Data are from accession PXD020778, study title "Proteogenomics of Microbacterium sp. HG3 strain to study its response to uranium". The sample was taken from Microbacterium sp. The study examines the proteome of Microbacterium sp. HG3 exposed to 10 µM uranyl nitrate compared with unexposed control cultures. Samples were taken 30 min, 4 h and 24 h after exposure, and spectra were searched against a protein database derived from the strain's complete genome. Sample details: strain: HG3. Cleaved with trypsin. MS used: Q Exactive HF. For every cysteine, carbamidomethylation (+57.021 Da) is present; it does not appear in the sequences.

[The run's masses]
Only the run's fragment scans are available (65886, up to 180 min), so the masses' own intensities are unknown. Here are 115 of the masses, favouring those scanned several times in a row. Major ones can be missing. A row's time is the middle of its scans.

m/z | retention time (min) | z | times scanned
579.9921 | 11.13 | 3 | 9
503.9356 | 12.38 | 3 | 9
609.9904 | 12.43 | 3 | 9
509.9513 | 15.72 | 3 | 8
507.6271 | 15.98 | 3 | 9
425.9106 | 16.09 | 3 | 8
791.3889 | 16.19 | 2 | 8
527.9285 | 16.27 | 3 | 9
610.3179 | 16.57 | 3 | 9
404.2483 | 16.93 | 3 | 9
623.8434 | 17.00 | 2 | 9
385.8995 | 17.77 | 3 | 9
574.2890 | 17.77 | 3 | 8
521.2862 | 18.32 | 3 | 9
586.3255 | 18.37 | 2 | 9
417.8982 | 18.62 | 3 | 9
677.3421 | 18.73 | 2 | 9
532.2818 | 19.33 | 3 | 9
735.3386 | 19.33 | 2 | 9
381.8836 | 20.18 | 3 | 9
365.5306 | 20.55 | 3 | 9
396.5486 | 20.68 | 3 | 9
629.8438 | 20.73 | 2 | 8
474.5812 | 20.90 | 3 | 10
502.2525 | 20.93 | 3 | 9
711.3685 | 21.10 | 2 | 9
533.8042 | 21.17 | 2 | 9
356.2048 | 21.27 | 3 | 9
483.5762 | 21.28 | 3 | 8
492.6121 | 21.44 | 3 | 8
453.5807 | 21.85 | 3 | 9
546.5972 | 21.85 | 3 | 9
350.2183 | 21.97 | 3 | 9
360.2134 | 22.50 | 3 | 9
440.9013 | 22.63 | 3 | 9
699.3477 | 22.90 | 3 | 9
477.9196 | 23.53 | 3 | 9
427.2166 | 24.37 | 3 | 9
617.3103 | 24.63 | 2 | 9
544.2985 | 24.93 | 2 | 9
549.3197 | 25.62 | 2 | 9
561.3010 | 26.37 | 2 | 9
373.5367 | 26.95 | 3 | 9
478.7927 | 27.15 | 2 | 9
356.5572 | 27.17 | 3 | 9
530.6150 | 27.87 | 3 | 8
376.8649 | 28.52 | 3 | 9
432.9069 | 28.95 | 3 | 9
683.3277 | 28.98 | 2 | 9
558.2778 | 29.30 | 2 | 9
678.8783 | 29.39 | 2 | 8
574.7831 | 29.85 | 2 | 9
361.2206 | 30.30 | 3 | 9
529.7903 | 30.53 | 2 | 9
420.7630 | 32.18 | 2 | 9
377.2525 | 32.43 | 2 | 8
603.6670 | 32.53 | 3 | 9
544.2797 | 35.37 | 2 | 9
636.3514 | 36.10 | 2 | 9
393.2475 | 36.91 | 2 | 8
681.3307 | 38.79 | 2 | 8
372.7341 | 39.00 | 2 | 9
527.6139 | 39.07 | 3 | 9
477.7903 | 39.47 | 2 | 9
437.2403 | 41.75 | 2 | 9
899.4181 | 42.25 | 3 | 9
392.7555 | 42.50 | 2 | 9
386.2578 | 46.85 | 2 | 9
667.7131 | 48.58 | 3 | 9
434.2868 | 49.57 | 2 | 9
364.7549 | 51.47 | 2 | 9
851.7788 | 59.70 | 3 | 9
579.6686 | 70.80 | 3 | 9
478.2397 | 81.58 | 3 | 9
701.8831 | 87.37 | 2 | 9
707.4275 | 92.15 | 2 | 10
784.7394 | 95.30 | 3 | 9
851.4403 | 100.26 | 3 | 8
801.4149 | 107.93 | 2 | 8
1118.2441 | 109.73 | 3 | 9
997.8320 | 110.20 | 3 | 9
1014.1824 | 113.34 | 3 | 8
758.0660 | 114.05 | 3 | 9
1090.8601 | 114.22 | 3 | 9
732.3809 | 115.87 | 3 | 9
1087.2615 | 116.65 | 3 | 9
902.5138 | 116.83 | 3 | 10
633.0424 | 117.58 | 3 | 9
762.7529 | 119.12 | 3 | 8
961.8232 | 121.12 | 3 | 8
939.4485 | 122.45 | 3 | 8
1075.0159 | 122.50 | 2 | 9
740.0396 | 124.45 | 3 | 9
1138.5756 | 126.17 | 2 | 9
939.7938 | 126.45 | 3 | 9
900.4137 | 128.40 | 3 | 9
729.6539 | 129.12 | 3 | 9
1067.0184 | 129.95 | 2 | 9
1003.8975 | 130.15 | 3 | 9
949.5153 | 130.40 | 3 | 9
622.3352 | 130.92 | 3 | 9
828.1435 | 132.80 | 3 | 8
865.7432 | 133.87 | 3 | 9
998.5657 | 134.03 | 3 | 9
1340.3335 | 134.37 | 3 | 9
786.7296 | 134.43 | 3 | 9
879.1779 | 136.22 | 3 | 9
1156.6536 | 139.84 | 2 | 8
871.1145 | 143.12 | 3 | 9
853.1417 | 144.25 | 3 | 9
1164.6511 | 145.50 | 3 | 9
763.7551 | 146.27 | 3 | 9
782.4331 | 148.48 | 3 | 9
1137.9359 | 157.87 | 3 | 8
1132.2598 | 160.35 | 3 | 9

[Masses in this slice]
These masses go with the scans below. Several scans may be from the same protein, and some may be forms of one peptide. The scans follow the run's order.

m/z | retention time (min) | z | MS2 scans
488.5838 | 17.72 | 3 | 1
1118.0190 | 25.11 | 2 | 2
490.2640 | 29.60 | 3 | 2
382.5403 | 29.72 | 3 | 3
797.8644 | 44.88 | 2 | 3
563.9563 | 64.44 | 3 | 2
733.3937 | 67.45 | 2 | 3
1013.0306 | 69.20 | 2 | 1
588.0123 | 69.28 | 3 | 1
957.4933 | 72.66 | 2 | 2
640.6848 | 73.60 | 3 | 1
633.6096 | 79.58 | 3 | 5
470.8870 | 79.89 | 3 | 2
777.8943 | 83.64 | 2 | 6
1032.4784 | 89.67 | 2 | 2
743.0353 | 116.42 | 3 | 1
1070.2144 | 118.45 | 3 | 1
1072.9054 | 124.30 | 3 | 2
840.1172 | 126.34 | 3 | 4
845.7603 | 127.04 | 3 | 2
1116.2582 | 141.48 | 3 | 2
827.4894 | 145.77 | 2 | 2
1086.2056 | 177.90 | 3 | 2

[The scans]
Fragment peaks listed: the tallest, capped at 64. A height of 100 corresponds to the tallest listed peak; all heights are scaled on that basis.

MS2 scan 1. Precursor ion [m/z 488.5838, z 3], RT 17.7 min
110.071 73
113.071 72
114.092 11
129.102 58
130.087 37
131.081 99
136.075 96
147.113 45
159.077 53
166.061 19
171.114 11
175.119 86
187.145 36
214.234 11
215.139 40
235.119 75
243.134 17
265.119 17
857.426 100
Marked peaks: no ion series assigned
Call: not identified

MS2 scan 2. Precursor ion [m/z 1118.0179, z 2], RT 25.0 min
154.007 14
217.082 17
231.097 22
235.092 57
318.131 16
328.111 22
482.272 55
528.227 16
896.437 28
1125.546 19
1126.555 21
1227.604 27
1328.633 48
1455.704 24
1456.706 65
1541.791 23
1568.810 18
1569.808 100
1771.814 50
Marked peaks: 235.09 y2 +SE | 482.27 b4 | 896.44 b8 | 1125.55 b10 +TQ | 1455.70 b13 +TTQ | 1568.81 b14 +I | 217.08 y2-H2O | 318.13 int. STE | 1126.56 b10 M+1
Call: RPVEPSTETQTTQISDTESE
Confidence: probable

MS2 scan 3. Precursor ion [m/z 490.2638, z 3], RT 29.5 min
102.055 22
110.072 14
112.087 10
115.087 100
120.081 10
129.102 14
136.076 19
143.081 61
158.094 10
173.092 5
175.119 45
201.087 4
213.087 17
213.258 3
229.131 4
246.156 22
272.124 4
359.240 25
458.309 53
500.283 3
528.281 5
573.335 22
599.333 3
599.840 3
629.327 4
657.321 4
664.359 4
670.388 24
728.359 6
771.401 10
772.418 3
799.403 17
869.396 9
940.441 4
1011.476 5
Marked peaks: 175.12 y1 +R | 246.16 y2 +A | 359.24 y3 +L | 458.31 y4 +V | 573.34 y5 +D | 670.39 y6 +P | 599.33 y10 2+ | 143.08 b2 +AA | 272.12 b3 +E | 1011.48 b9 | 158.09 y1-NH3 | 229.13 y2-NH3 | 115.09 a2 | 173.09 int. AE-CO | 201.09 int. AE | 213.09 int. PD | 528.28 int. ELRE | 102.06 E immonium | 112.09 R-NH3 immonium | 599.84 y10 2+ M+1
Call: AAELREEPDVLAR
Confidence: confident

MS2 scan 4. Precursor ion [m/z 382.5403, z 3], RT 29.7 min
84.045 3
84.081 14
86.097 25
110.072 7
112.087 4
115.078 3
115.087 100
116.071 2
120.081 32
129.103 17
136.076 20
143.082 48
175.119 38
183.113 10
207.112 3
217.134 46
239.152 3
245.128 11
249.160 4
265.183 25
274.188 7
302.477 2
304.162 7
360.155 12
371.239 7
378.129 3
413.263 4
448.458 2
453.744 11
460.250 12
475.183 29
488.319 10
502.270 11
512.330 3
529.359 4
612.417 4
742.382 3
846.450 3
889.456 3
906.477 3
Marked peaks: 175.12 y1 +R | 274.19 y2 +V | 529.36 y4 +VR | 265.18 y4 2+ | 906.48 y7 +FDD | 453.74 y7 2+ | 502.27 y8 2+ +P | 143.08 b2 +AA | 413.26 y3-NH3 | 512.33 y4-NH3 | 742.38 y6-NH3 | 889.46 y7-NH3 | 115.09 a2 | 217.13 int. PF-CO | 245.13 int. PF | 360.16 int. PFD | 378.13 int. FDD | 475.18 int. PFDD | 112.09 R-NH3 immonium | 120.08 F immonium
Call: AAPFDDVRVR
Confidence: confident
From: ABC transporter substrate-binding protein (MLI01_02740, A0A4Y4B3E1, Microbacterium maritypicum)

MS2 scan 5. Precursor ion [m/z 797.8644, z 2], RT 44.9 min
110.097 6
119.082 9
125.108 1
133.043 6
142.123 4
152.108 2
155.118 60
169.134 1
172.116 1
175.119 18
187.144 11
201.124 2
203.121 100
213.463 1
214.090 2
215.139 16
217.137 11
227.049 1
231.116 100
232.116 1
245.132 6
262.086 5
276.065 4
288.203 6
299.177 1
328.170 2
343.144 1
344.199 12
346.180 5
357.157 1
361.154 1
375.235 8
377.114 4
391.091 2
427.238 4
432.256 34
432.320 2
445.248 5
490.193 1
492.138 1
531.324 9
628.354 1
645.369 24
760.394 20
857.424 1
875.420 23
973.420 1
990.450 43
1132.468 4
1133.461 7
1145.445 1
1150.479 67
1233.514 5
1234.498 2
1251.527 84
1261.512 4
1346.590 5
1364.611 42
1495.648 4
Marked peaks: 175.12 y1 +R | 288.20 y2 +I | 375.24 y3 +S | 432.26 y4 +G | 531.32 y5 +V | 645.37 y6 +N | 760.39 y7 +D | 875.42 y8 +D | 990.45 y9 +D | 1150.48 y10 +C | 1251.53 y11 +T | 1364.61 y12 +L | 1495.65 y13 +M | 231.12 b2 +VM | 344.20 b3 +L | 445.25 b4 +T | 973.42 y9-NH3 | 1132.47 y10-H2O | 1133.46 y10-NH3 | 1233.51 y11-H2O | 1234.50 y11-NH3 | 1346.59 y12-H2O | 427.24 b4-H2O | 203.12 a2 | 187.14 int. LT-CO | 201.12 int. SI | 215.14 int. LT | 217.14 int. ML-CO | 245.13 int. ML | 262.09 int. TC | 276.07 int. CD | 328.17 int. MLT-H2O | 346.18 int. MLT | 377.11 int. TCD | 391.09 int. CDD | 490.19 int. LTCD | 492.14 int. TCDD | 133.04 C(cam) immonium
Call: VMLTCDDDNVGSIR
Confidence: confident

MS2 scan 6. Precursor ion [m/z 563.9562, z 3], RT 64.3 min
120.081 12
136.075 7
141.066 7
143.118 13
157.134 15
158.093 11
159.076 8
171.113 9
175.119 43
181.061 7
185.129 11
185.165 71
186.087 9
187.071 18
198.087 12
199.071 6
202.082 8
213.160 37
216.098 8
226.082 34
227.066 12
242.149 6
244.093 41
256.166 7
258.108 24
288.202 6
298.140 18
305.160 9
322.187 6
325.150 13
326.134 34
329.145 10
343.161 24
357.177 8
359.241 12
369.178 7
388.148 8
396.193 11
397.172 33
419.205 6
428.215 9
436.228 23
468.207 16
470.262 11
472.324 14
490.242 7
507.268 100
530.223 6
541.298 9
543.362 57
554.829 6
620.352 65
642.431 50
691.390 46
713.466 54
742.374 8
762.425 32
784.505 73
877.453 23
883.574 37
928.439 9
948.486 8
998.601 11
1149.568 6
Marked peaks: 175.12 y1 +R | 322.19 y2 +F | 436.23 y3 +N | 507.27 y4 +A | 620.35 y5 +I | 691.39 y6 +A | 762.43 y7 +A | 877.45 y8 +D | 948.49 y9 +A | 1149.57 y11 +SN | 213.16 b2 +IV | 470.26 b5 +ADA | 541.30 b6 +A | 742.37 b8 +SN | 928.44 b10 +AD | 158.09 y1-NH3 | 305.16 y2-NH3 | 419.21 y3-NH3 | 490.24 y4-NH3 | 185.17 a2 | 141.07 int. AS-H2O | 143.12 int. VA-CO | 157.13 int. AI-CO | 159.08 int. AS | 171.11 int. VA | 185.13 int. AI | 186.09 int. NA | 187.07 int. AD | 202.08 int. SN | 256.17 int. AAI | 258.11 int. ADA | 329.15 int. ADAA | 357.18 int. VADA | 388.15 int. SNAD | 120.08 F immonium
Call: IVADAASNADAAIANFR
Confidence: confident
Likely also present: QDVAAVALALR/2 at m/z 563.83, with 244.09 b2 | 288.20 y2 | 343.16 b3 | 359.24 y3 | 472.32 y4 | 543.36 y5 | 642.43 y6 | 713.47 y7 | 784.51 y8 | 883.57 y9 | 998.60 y10

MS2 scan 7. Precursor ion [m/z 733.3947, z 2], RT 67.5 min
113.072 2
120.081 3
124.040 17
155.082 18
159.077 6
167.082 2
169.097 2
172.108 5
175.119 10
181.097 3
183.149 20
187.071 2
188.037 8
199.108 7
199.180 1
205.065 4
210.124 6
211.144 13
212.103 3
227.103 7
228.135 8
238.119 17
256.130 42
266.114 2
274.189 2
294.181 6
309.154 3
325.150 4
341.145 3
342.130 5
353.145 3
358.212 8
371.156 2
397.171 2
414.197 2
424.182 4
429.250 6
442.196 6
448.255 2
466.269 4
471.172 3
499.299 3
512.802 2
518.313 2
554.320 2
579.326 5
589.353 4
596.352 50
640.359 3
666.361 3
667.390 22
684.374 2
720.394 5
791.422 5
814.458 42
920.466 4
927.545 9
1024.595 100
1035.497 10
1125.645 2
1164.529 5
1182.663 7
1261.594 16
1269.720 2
Marked peaks: 175.12 y1 +R | 499.30 y5 | 596.35 y6 +P | 667.39 y7 +A | 814.46 y8 +F | 927.55 y9 +I | 1024.60 y10 +P | 512.80 y10 2+ | 1125.65 y11 +T | 1182.66 y12 +G | 640.36 y13 2+ +P | 187.07 b2 +DA | 341.15 b4 +PG | 442.20 b5 +T | 579.33 y6-NH3 | 554.32 y11-H2O 2+ | 266.11 b3-H2O | 424.18 b5-H2O | 159.08 a2 | 256.13 a3 | 414.20 a5 | 155.08 int. PG | 169.10 int. AP | 181.10 int. TP-H2O | 183.15 int. PI-CO | 199.11 int. TP | 211.14 int. PI | 228.14 int. GVA | 358.21 int. PIF | 429.25 int. PIFA | 466.27 int. PGTPI | 120.08 F immonium
Call: DAPGTPIFAPPGVAR
Confidence: confident

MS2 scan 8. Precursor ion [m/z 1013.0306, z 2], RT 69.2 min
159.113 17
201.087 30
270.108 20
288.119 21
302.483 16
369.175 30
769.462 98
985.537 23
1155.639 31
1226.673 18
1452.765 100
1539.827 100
Marked peaks: 769.46 y7 | 985.54 y9 +TD | 1155.64 y11 +GI | 1226.67 y12 +A | 1452.77 y14 +PE | 1539.83 y15 +S | 201.09 b2 +AE | 288.12 b3 +S | 270.11 b3-H2O | 369.18 b4-H2O
Call: AESVVSPEAGITDPVVAVER
Confidence: probable

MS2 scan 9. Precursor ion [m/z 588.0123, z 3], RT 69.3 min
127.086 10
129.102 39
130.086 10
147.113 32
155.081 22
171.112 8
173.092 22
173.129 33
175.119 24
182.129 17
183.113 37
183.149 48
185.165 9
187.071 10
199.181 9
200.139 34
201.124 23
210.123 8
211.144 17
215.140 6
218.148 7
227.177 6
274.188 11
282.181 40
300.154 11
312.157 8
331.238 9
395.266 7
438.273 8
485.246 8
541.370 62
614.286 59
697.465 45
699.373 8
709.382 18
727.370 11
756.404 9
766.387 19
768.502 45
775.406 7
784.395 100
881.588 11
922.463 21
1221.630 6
Marked peaks: 147.11 y1 +K | 331.24 y3 +AI | 541.37 y5 +PL | 697.47 y7 +GV | 768.50 y8 +A | 881.59 y9 +L | 485.25 b5 | 614.29 b6 +E | 727.37 b7 +L | 784.40 b8 +G | 129.10 y1-H2O | 130.09 y1-NH3 | 766.39 b8-H2O | 756.40 a8 | 127.09 int. GP-CO | 155.08 int. GP | 171.11 int. LG | 183.15 int. PL-CO | 187.07 int. GE | 211.14 int. PL | 282.18 int. PLA | 300.15 int. ELG | 395.27 int. PLAI | 438.27 int. PLAGV
Call: RAAGEELGPLAGVPLAIK
Confidence: probable

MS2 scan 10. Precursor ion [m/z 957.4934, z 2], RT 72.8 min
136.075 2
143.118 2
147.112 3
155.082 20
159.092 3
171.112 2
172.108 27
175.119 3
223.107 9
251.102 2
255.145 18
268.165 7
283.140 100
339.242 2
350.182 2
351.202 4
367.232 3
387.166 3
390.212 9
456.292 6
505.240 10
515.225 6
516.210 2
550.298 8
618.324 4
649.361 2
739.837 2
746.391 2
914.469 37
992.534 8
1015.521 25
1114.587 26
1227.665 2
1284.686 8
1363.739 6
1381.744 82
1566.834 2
Marked peaks: 147.11 y1 +K | 390.21 y3 +GW | 505.24 y4 +D | 618.32 y5 +I | 746.39 y6 +Q | 914.47 y8 +PA | 1015.52 y9 +T | 1114.59 y10 +V | 1227.67 y11 +I | 1284.69 y12 +G | 1381.74 y13 +P | 1566.83 y15 +GQ | 251.10 b2 +SY | 1363.74 y13-H2O | 387.17 b4-H2O | 515.23 b5-H2O | 516.21 b5-NH3 | 223.11 a2 | 143.12 int. GI-CO | 155.08 int. PG | 171.11 int. GI | 268.17 int. PGI | 283.14 int. PGQ | 367.23 int. PGIV | 550.30 int. PGQPGI | 136.08 Y immonium | 159.09 W immonium
Call: SYPGQPGIVTPAQIDGWK
Confidence: confident

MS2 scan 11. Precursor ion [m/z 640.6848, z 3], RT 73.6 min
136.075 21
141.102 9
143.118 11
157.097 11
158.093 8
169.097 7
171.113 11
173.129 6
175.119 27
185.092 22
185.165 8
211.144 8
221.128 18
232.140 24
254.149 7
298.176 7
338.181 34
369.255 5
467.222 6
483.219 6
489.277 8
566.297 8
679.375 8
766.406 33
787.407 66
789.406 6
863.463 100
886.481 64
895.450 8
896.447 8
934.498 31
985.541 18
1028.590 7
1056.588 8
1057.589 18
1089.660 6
Marked peaks: 175.12 y1 +R | 338.18 y2 +Y | 467.22 y3 +E | 566.30 y4 +V | 679.38 y5 +L | 766.41 y6 +S | 863.46 y7 +P | 934.50 y8 +A | 787.41 b7 | 886.48 b8 +V | 985.54 b9 +V | 1056.59 b10 +A | 158.09 y1-NH3 | 1028.59 a10 | 141.10 int. AP-CO | 143.12 int. VA-CO | 157.10 int. PS-CO | 169.10 int. AP | 171.11 int. VA | 185.09 int. PS | 211.14 int. PI | 298.18 int. PSL | 136.08 Y immonium | 1057.59 b10 M+1
Call: GFRPITDVVAPSLVEYR selected as M+1
Confidence: confident

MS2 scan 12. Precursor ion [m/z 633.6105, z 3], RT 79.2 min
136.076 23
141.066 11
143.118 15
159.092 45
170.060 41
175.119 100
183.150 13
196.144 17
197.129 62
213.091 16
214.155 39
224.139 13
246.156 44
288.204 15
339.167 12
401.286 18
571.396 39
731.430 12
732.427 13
Marked peaks: no ion series assigned
Call: none found

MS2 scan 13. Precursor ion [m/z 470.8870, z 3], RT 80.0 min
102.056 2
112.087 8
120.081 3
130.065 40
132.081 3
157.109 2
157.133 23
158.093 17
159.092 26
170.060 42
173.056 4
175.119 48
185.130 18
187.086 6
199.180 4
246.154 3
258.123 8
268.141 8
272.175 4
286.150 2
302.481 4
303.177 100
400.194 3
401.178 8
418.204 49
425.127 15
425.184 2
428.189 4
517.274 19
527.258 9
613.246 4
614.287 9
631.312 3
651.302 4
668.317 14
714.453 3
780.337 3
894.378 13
Marked peaks: no ion series assigned
Call: unknown

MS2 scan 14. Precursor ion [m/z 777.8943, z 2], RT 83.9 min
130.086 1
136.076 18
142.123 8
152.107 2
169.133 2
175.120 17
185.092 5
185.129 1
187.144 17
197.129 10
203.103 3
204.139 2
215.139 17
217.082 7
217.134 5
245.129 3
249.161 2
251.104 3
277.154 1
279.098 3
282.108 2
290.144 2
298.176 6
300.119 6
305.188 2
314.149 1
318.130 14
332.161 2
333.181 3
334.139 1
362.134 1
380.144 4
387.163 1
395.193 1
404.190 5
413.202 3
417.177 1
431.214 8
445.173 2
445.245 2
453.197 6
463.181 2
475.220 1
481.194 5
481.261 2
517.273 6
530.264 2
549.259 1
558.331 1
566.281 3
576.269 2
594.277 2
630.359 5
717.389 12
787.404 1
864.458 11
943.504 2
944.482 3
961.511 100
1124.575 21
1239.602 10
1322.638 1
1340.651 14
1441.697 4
Marked peaks: 175.12 y1 +R | 290.14 y2 +D | 404.19 y3 +N | 517.27 y4 +I | 630.36 y5 +L | 717.39 y6 +S | 864.46 y7 +F | 961.51 y8 +P | 481.26 y8 2+ | 1124.58 y9 +Y | 1239.60 y10 +D | 1340.65 y11 +T | 1441.70 y12 +T | 215.14 b2 +IT | 431.21 b4 +TD | 594.28 b5 +Y | 387.16 y3-NH3 | 943.50 y8-H2O | 944.48 y8-NH3 | 1322.64 y11-H2O | 197.13 b2-H2O | 298.18 b3-H2O | 413.20 b4-H2O | 576.27 b5-H2O | 187.14 a2 | 566.28 a5 | 185.09 int. TT-H2O | 203.10 int. TT | 217.08 int. TD | 217.13 int. PF-CO | 245.13 int. PF | 251.10 int. DY-CO | 279.10 int. DY | 300.12 int. TTD-H2O | 314.15 int. PFS-H2O | 318.13 int. TTD | 332.16 int. PFS | 362.13 int. TDY-H2O | 380.14 int. TDY | 445.25 int. PFSL | 481.19 int. TTDY | 558.33 int. PFSLI | 136.08 Y immonium
Call: ITTDYPFSLINDR
Confidence: confident
From: ABC transporter substrate-binding protein (MLI01_02740, A0A4Y4B3E1, Microbacterium maritypicum)

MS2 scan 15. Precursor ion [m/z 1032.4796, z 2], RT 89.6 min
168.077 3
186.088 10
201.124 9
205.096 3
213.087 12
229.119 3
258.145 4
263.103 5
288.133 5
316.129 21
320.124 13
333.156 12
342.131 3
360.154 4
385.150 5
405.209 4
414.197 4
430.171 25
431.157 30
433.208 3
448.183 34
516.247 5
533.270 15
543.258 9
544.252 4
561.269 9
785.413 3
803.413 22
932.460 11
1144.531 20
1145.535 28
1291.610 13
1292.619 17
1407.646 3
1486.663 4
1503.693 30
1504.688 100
Marked peaks: 803.41 y7 | 932.46 y8 +E | 1144.53 y10 +PD | 1291.61 y11 +F | 1503.69 y13 +PD | 186.09 b2 +QG | 333.16 b3 +F | 448.18 b4 +D | 561.27 b5 +I | 258.15 y2-H2O | 785.41 y7-H2O | 1486.66 y13-NH3 | 168.08 b2-H2O | 316.13 b3-NH3 | 430.17 b4-H2O | 431.16 b4-NH3 | 543.26 b5-H2O | 533.27 a5 | 201.12 int. SL | 205.10 int. GF | 213.09 int. PD | 229.12 int. DI | 263.10 int. FD | 320.12 int. GFD | 342.13 int. PDE | 360.15 int. PDF | 433.21 int. GFDI | 1145.54 y10 M+1 | 1292.62 y11 M+1
Call: QGFDIPDFPDEPTSLEEK
Confidence: probable

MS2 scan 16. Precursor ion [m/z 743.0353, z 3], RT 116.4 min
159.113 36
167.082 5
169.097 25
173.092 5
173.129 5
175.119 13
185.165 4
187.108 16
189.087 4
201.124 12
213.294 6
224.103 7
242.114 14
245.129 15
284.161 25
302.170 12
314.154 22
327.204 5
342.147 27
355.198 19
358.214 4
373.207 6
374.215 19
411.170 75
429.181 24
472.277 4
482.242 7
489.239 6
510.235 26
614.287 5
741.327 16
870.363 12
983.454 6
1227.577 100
Marked peaks: no ion series assigned
Call: no peptide assigned

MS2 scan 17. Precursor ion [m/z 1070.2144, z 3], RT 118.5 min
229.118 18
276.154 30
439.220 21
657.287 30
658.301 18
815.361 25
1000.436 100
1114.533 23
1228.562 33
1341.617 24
Marked peaks: 276.15 y2 +EK | 439.22 y3 +Y | 657.29 y5 +SM | 815.36 y7 +SA | 1000.44 y9 +GQ | 1228.56 y11 +DI | 1341.62 y12 +L | 229.12 b2 +EV
Call: EVAPLIKESLDAIGIDTTLDIGQSASMYEK selected as M+1
Confidence: probable
From: ABC transporter substrate-binding protein (MLI01_02740, A0A4Y4B3E1, Microbacterium maritypicum)

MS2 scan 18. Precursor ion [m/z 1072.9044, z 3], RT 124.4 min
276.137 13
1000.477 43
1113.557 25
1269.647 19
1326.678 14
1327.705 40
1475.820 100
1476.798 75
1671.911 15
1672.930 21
Marked peaks: 1475.82 y15 | 1671.91 y17 +PV | 1000.48 b9 | 1113.56 b10 +L | 1269.65 b12 +VG
Call: LPTAWSSQELVGFQPVPTTGLSFLDVGVAAK selected as M+1
Confidence: possible
From: ABC transporter substrate-binding protein (MLI01_02740, A0A4Y4B3E1, Microbacterium maritypicum), if the peptide is right

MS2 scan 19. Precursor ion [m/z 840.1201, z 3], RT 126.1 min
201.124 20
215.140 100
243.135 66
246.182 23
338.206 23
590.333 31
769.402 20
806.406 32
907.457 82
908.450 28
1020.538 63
Marked peaks: 246.18 y2 +VK | 590.33 y5 +TGW | 806.41 y7 +TD | 907.46 y8 +T | 1020.54 y9 +L | 243.14 b2 +EL | 769.40 b8 | 338.21 b3-H2O | 215.14 a2 | 201.12 int. LS
Call: ELLADAGVSDLSITLLTTDTGWVK
Confidence: probable
From: ABC transporter substrate-binding protein (MLI01_02740, A0A4Y4B3E1, Microbacterium maritypicum)

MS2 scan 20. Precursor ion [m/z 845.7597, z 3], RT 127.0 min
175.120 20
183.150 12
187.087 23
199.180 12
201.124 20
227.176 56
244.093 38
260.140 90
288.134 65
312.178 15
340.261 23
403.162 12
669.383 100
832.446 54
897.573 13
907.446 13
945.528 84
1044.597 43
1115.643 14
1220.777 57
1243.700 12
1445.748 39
Marked peaks: 175.12 y1 +R | 312.18 y2 +H | 669.38 y5 +PLF | 832.45 y6 +Y | 945.53 y7 +L | 1044.60 y8 +V | 1115.64 y9 +A | 1243.70 y10 +Q | 1445.75 y12 +SD | 288.13 b2 +TW | 403.16 b3 +D | 260.14 a2 | 199.18 int. LL-CO | 201.12 int. LS | 227.18 int. LL | 244.09 int. DQ
Call: TWDQAFDLLSDQAVLYPLFHR
Confidence: confident
From: ABC transporter substrate-binding protein (MLI01_02740, A0A4Y4B3E1, Microbacterium maritypicum)

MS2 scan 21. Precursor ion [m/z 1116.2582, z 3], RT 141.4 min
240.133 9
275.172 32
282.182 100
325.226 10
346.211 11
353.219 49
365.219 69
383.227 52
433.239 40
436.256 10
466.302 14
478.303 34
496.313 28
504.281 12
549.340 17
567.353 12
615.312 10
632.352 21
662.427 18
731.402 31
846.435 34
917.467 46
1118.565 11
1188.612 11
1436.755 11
Marked peaks: 275.17 y3 +AGK | 346.21 y4 +A | 433.24 y5 +S | 504.28 y6 +A | 731.40 y8 +VQ | 846.44 y9 +D | 917.47 y10 +A | 1188.61 y13 +ASL | 1436.76 y15 +FT | 282.18 b3 +IAP | 353.22 b4 +A | 466.30 b5 +L | 567.35 b6 +T | 615.31 y7-NH3 | 549.34 b6-H2O | 662.43 b7-H2O | 325.23 a4 | 240.13 int. APA | 383.23 int. PALT | 496.31 int. PALTI
Call: IAPALTIGDAELAEFRELFTASLADVQASAAGK
Confidence: probable

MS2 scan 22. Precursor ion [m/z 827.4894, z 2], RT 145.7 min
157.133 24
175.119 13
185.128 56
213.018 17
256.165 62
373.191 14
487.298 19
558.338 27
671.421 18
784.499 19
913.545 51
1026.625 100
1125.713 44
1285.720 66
Marked peaks: 175.12 y1 +R | 487.30 y5 | 558.34 y6 +A | 671.42 y7 +L | 784.50 y8 +L | 913.55 y9 +E | 1026.63 y10 +L | 1125.71 y11 +V | 1285.72 y12 +C | 185.13 b2 +LA | 256.17 b3 +A | 157.13 a2 | 373.19 int. LCV
Call: LAALCVLELLAGLAAR
Confidence: confident
From: Agmatinase family protein (NMQ05_13350, A0ACD4B433, Microbacterium maritypicum)

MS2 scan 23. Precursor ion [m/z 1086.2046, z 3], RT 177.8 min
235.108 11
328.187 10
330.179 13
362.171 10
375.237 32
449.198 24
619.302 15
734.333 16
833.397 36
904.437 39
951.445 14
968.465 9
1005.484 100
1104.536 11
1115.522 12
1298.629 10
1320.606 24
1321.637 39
Marked peaks: 375.24 y3 +TVR | 619.30 y5 +ED | 734.33 y6 +D | 833.40 y7 +V | 904.44 y8 +A | 1005.48 y9 +T | 1104.54 y10 +V | 1320.61 y12 +DT | 328.19 b3 +VLD | 968.47 b9 | 1115.52 b10 +F | 951.45 b9-NH3 | 1298.63 b12-NH3 | 235.11 int. SF | 362.17 int. FVD
Call: VLDPDNNSLFLSFVDFIDTVTAVDEDTVR
Confidence: probable
From: ABC transporter substrate-binding protein (MLI01_02740, A0A4Y4B3E1, Microbacterium maritypicum)

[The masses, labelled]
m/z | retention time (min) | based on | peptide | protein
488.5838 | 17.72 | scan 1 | not assigned | -
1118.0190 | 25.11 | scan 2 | RPVEPSTETQTTQISDTESE | -
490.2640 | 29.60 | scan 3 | AAELREEPDVLAR | -
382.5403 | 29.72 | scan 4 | AAPFDDVRVR | ABC transporter substrate-binding protein (A0A4Y4B3E1)
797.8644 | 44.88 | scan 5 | VMLTCDDDNVGSIR | -
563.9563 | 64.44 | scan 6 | IVADAASNADAAIANFR | -
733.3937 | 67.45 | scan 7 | DAPGTPIFAPPGVAR | -
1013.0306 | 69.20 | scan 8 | AESVVSPEAGITDPVVAVER | -
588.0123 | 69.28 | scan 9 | RAAGEELGPLAGVPLAIK | -
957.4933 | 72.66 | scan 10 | SYPGQPGIVTPAQIDGWK | -
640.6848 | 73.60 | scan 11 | GFRPITDVVAPSLVEYR selected as M+1 | -
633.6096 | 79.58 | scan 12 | not assigned | -
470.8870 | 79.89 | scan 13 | not assigned | -
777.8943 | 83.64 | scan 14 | ITTDYPFSLINDR | ABC transporter substrate-binding protein (A0A4Y4B3E1)
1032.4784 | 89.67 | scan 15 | QGFDIPDFPDEPTSLEEK | -
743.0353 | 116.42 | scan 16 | not assigned | -
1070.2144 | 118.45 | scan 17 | EVAPLIKESLDAIGIDTTLDIGQSASMYEK selected as M+1 | ABC transporter substrate-binding protein (A0A4Y4B3E1)
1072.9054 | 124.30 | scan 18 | LPTAWSSQELVGFQPVPTTGLSFLDVGVAAK selected as M+1 (uncertain) | ABC transporter substrate-binding protein (A0A4Y4B3E1), if the peptide is right
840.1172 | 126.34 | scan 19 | ELLADAGVSDLSITLLTTDTGWVK | ABC transporter substrate-binding protein (A0A4Y4B3E1)
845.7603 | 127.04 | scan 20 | TWDQAFDLLSDQAVLYPLFHR | ABC transporter substrate-binding protein (A0A4Y4B3E1)
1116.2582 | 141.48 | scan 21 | IAPALTIGDAELAEFRELFTASLADVQASAAGK | -
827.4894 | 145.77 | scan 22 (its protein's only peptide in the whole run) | LAALCVLELLAGLAAR | Agmatinase family protein (A0ACD4B433) (rests on one peptide)
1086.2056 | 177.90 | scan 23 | VLDPDNNSLFLSFVDFIDTVTAVDEDTVR | ABC transporter substrate-binding protein (A0A4Y4B3E1)

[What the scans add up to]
- Scans 4, 14, 17, 19, 20 and 23: 6 peptides of ABC transporter substrate-binding protein (MLI01_02740, A0A4Y4B3E1, Microbacterium maritypicum). These scans cover residues 141-182, 298-307, 358-411 and 480-500 of its 532 residues. Scan 18 may belong here too.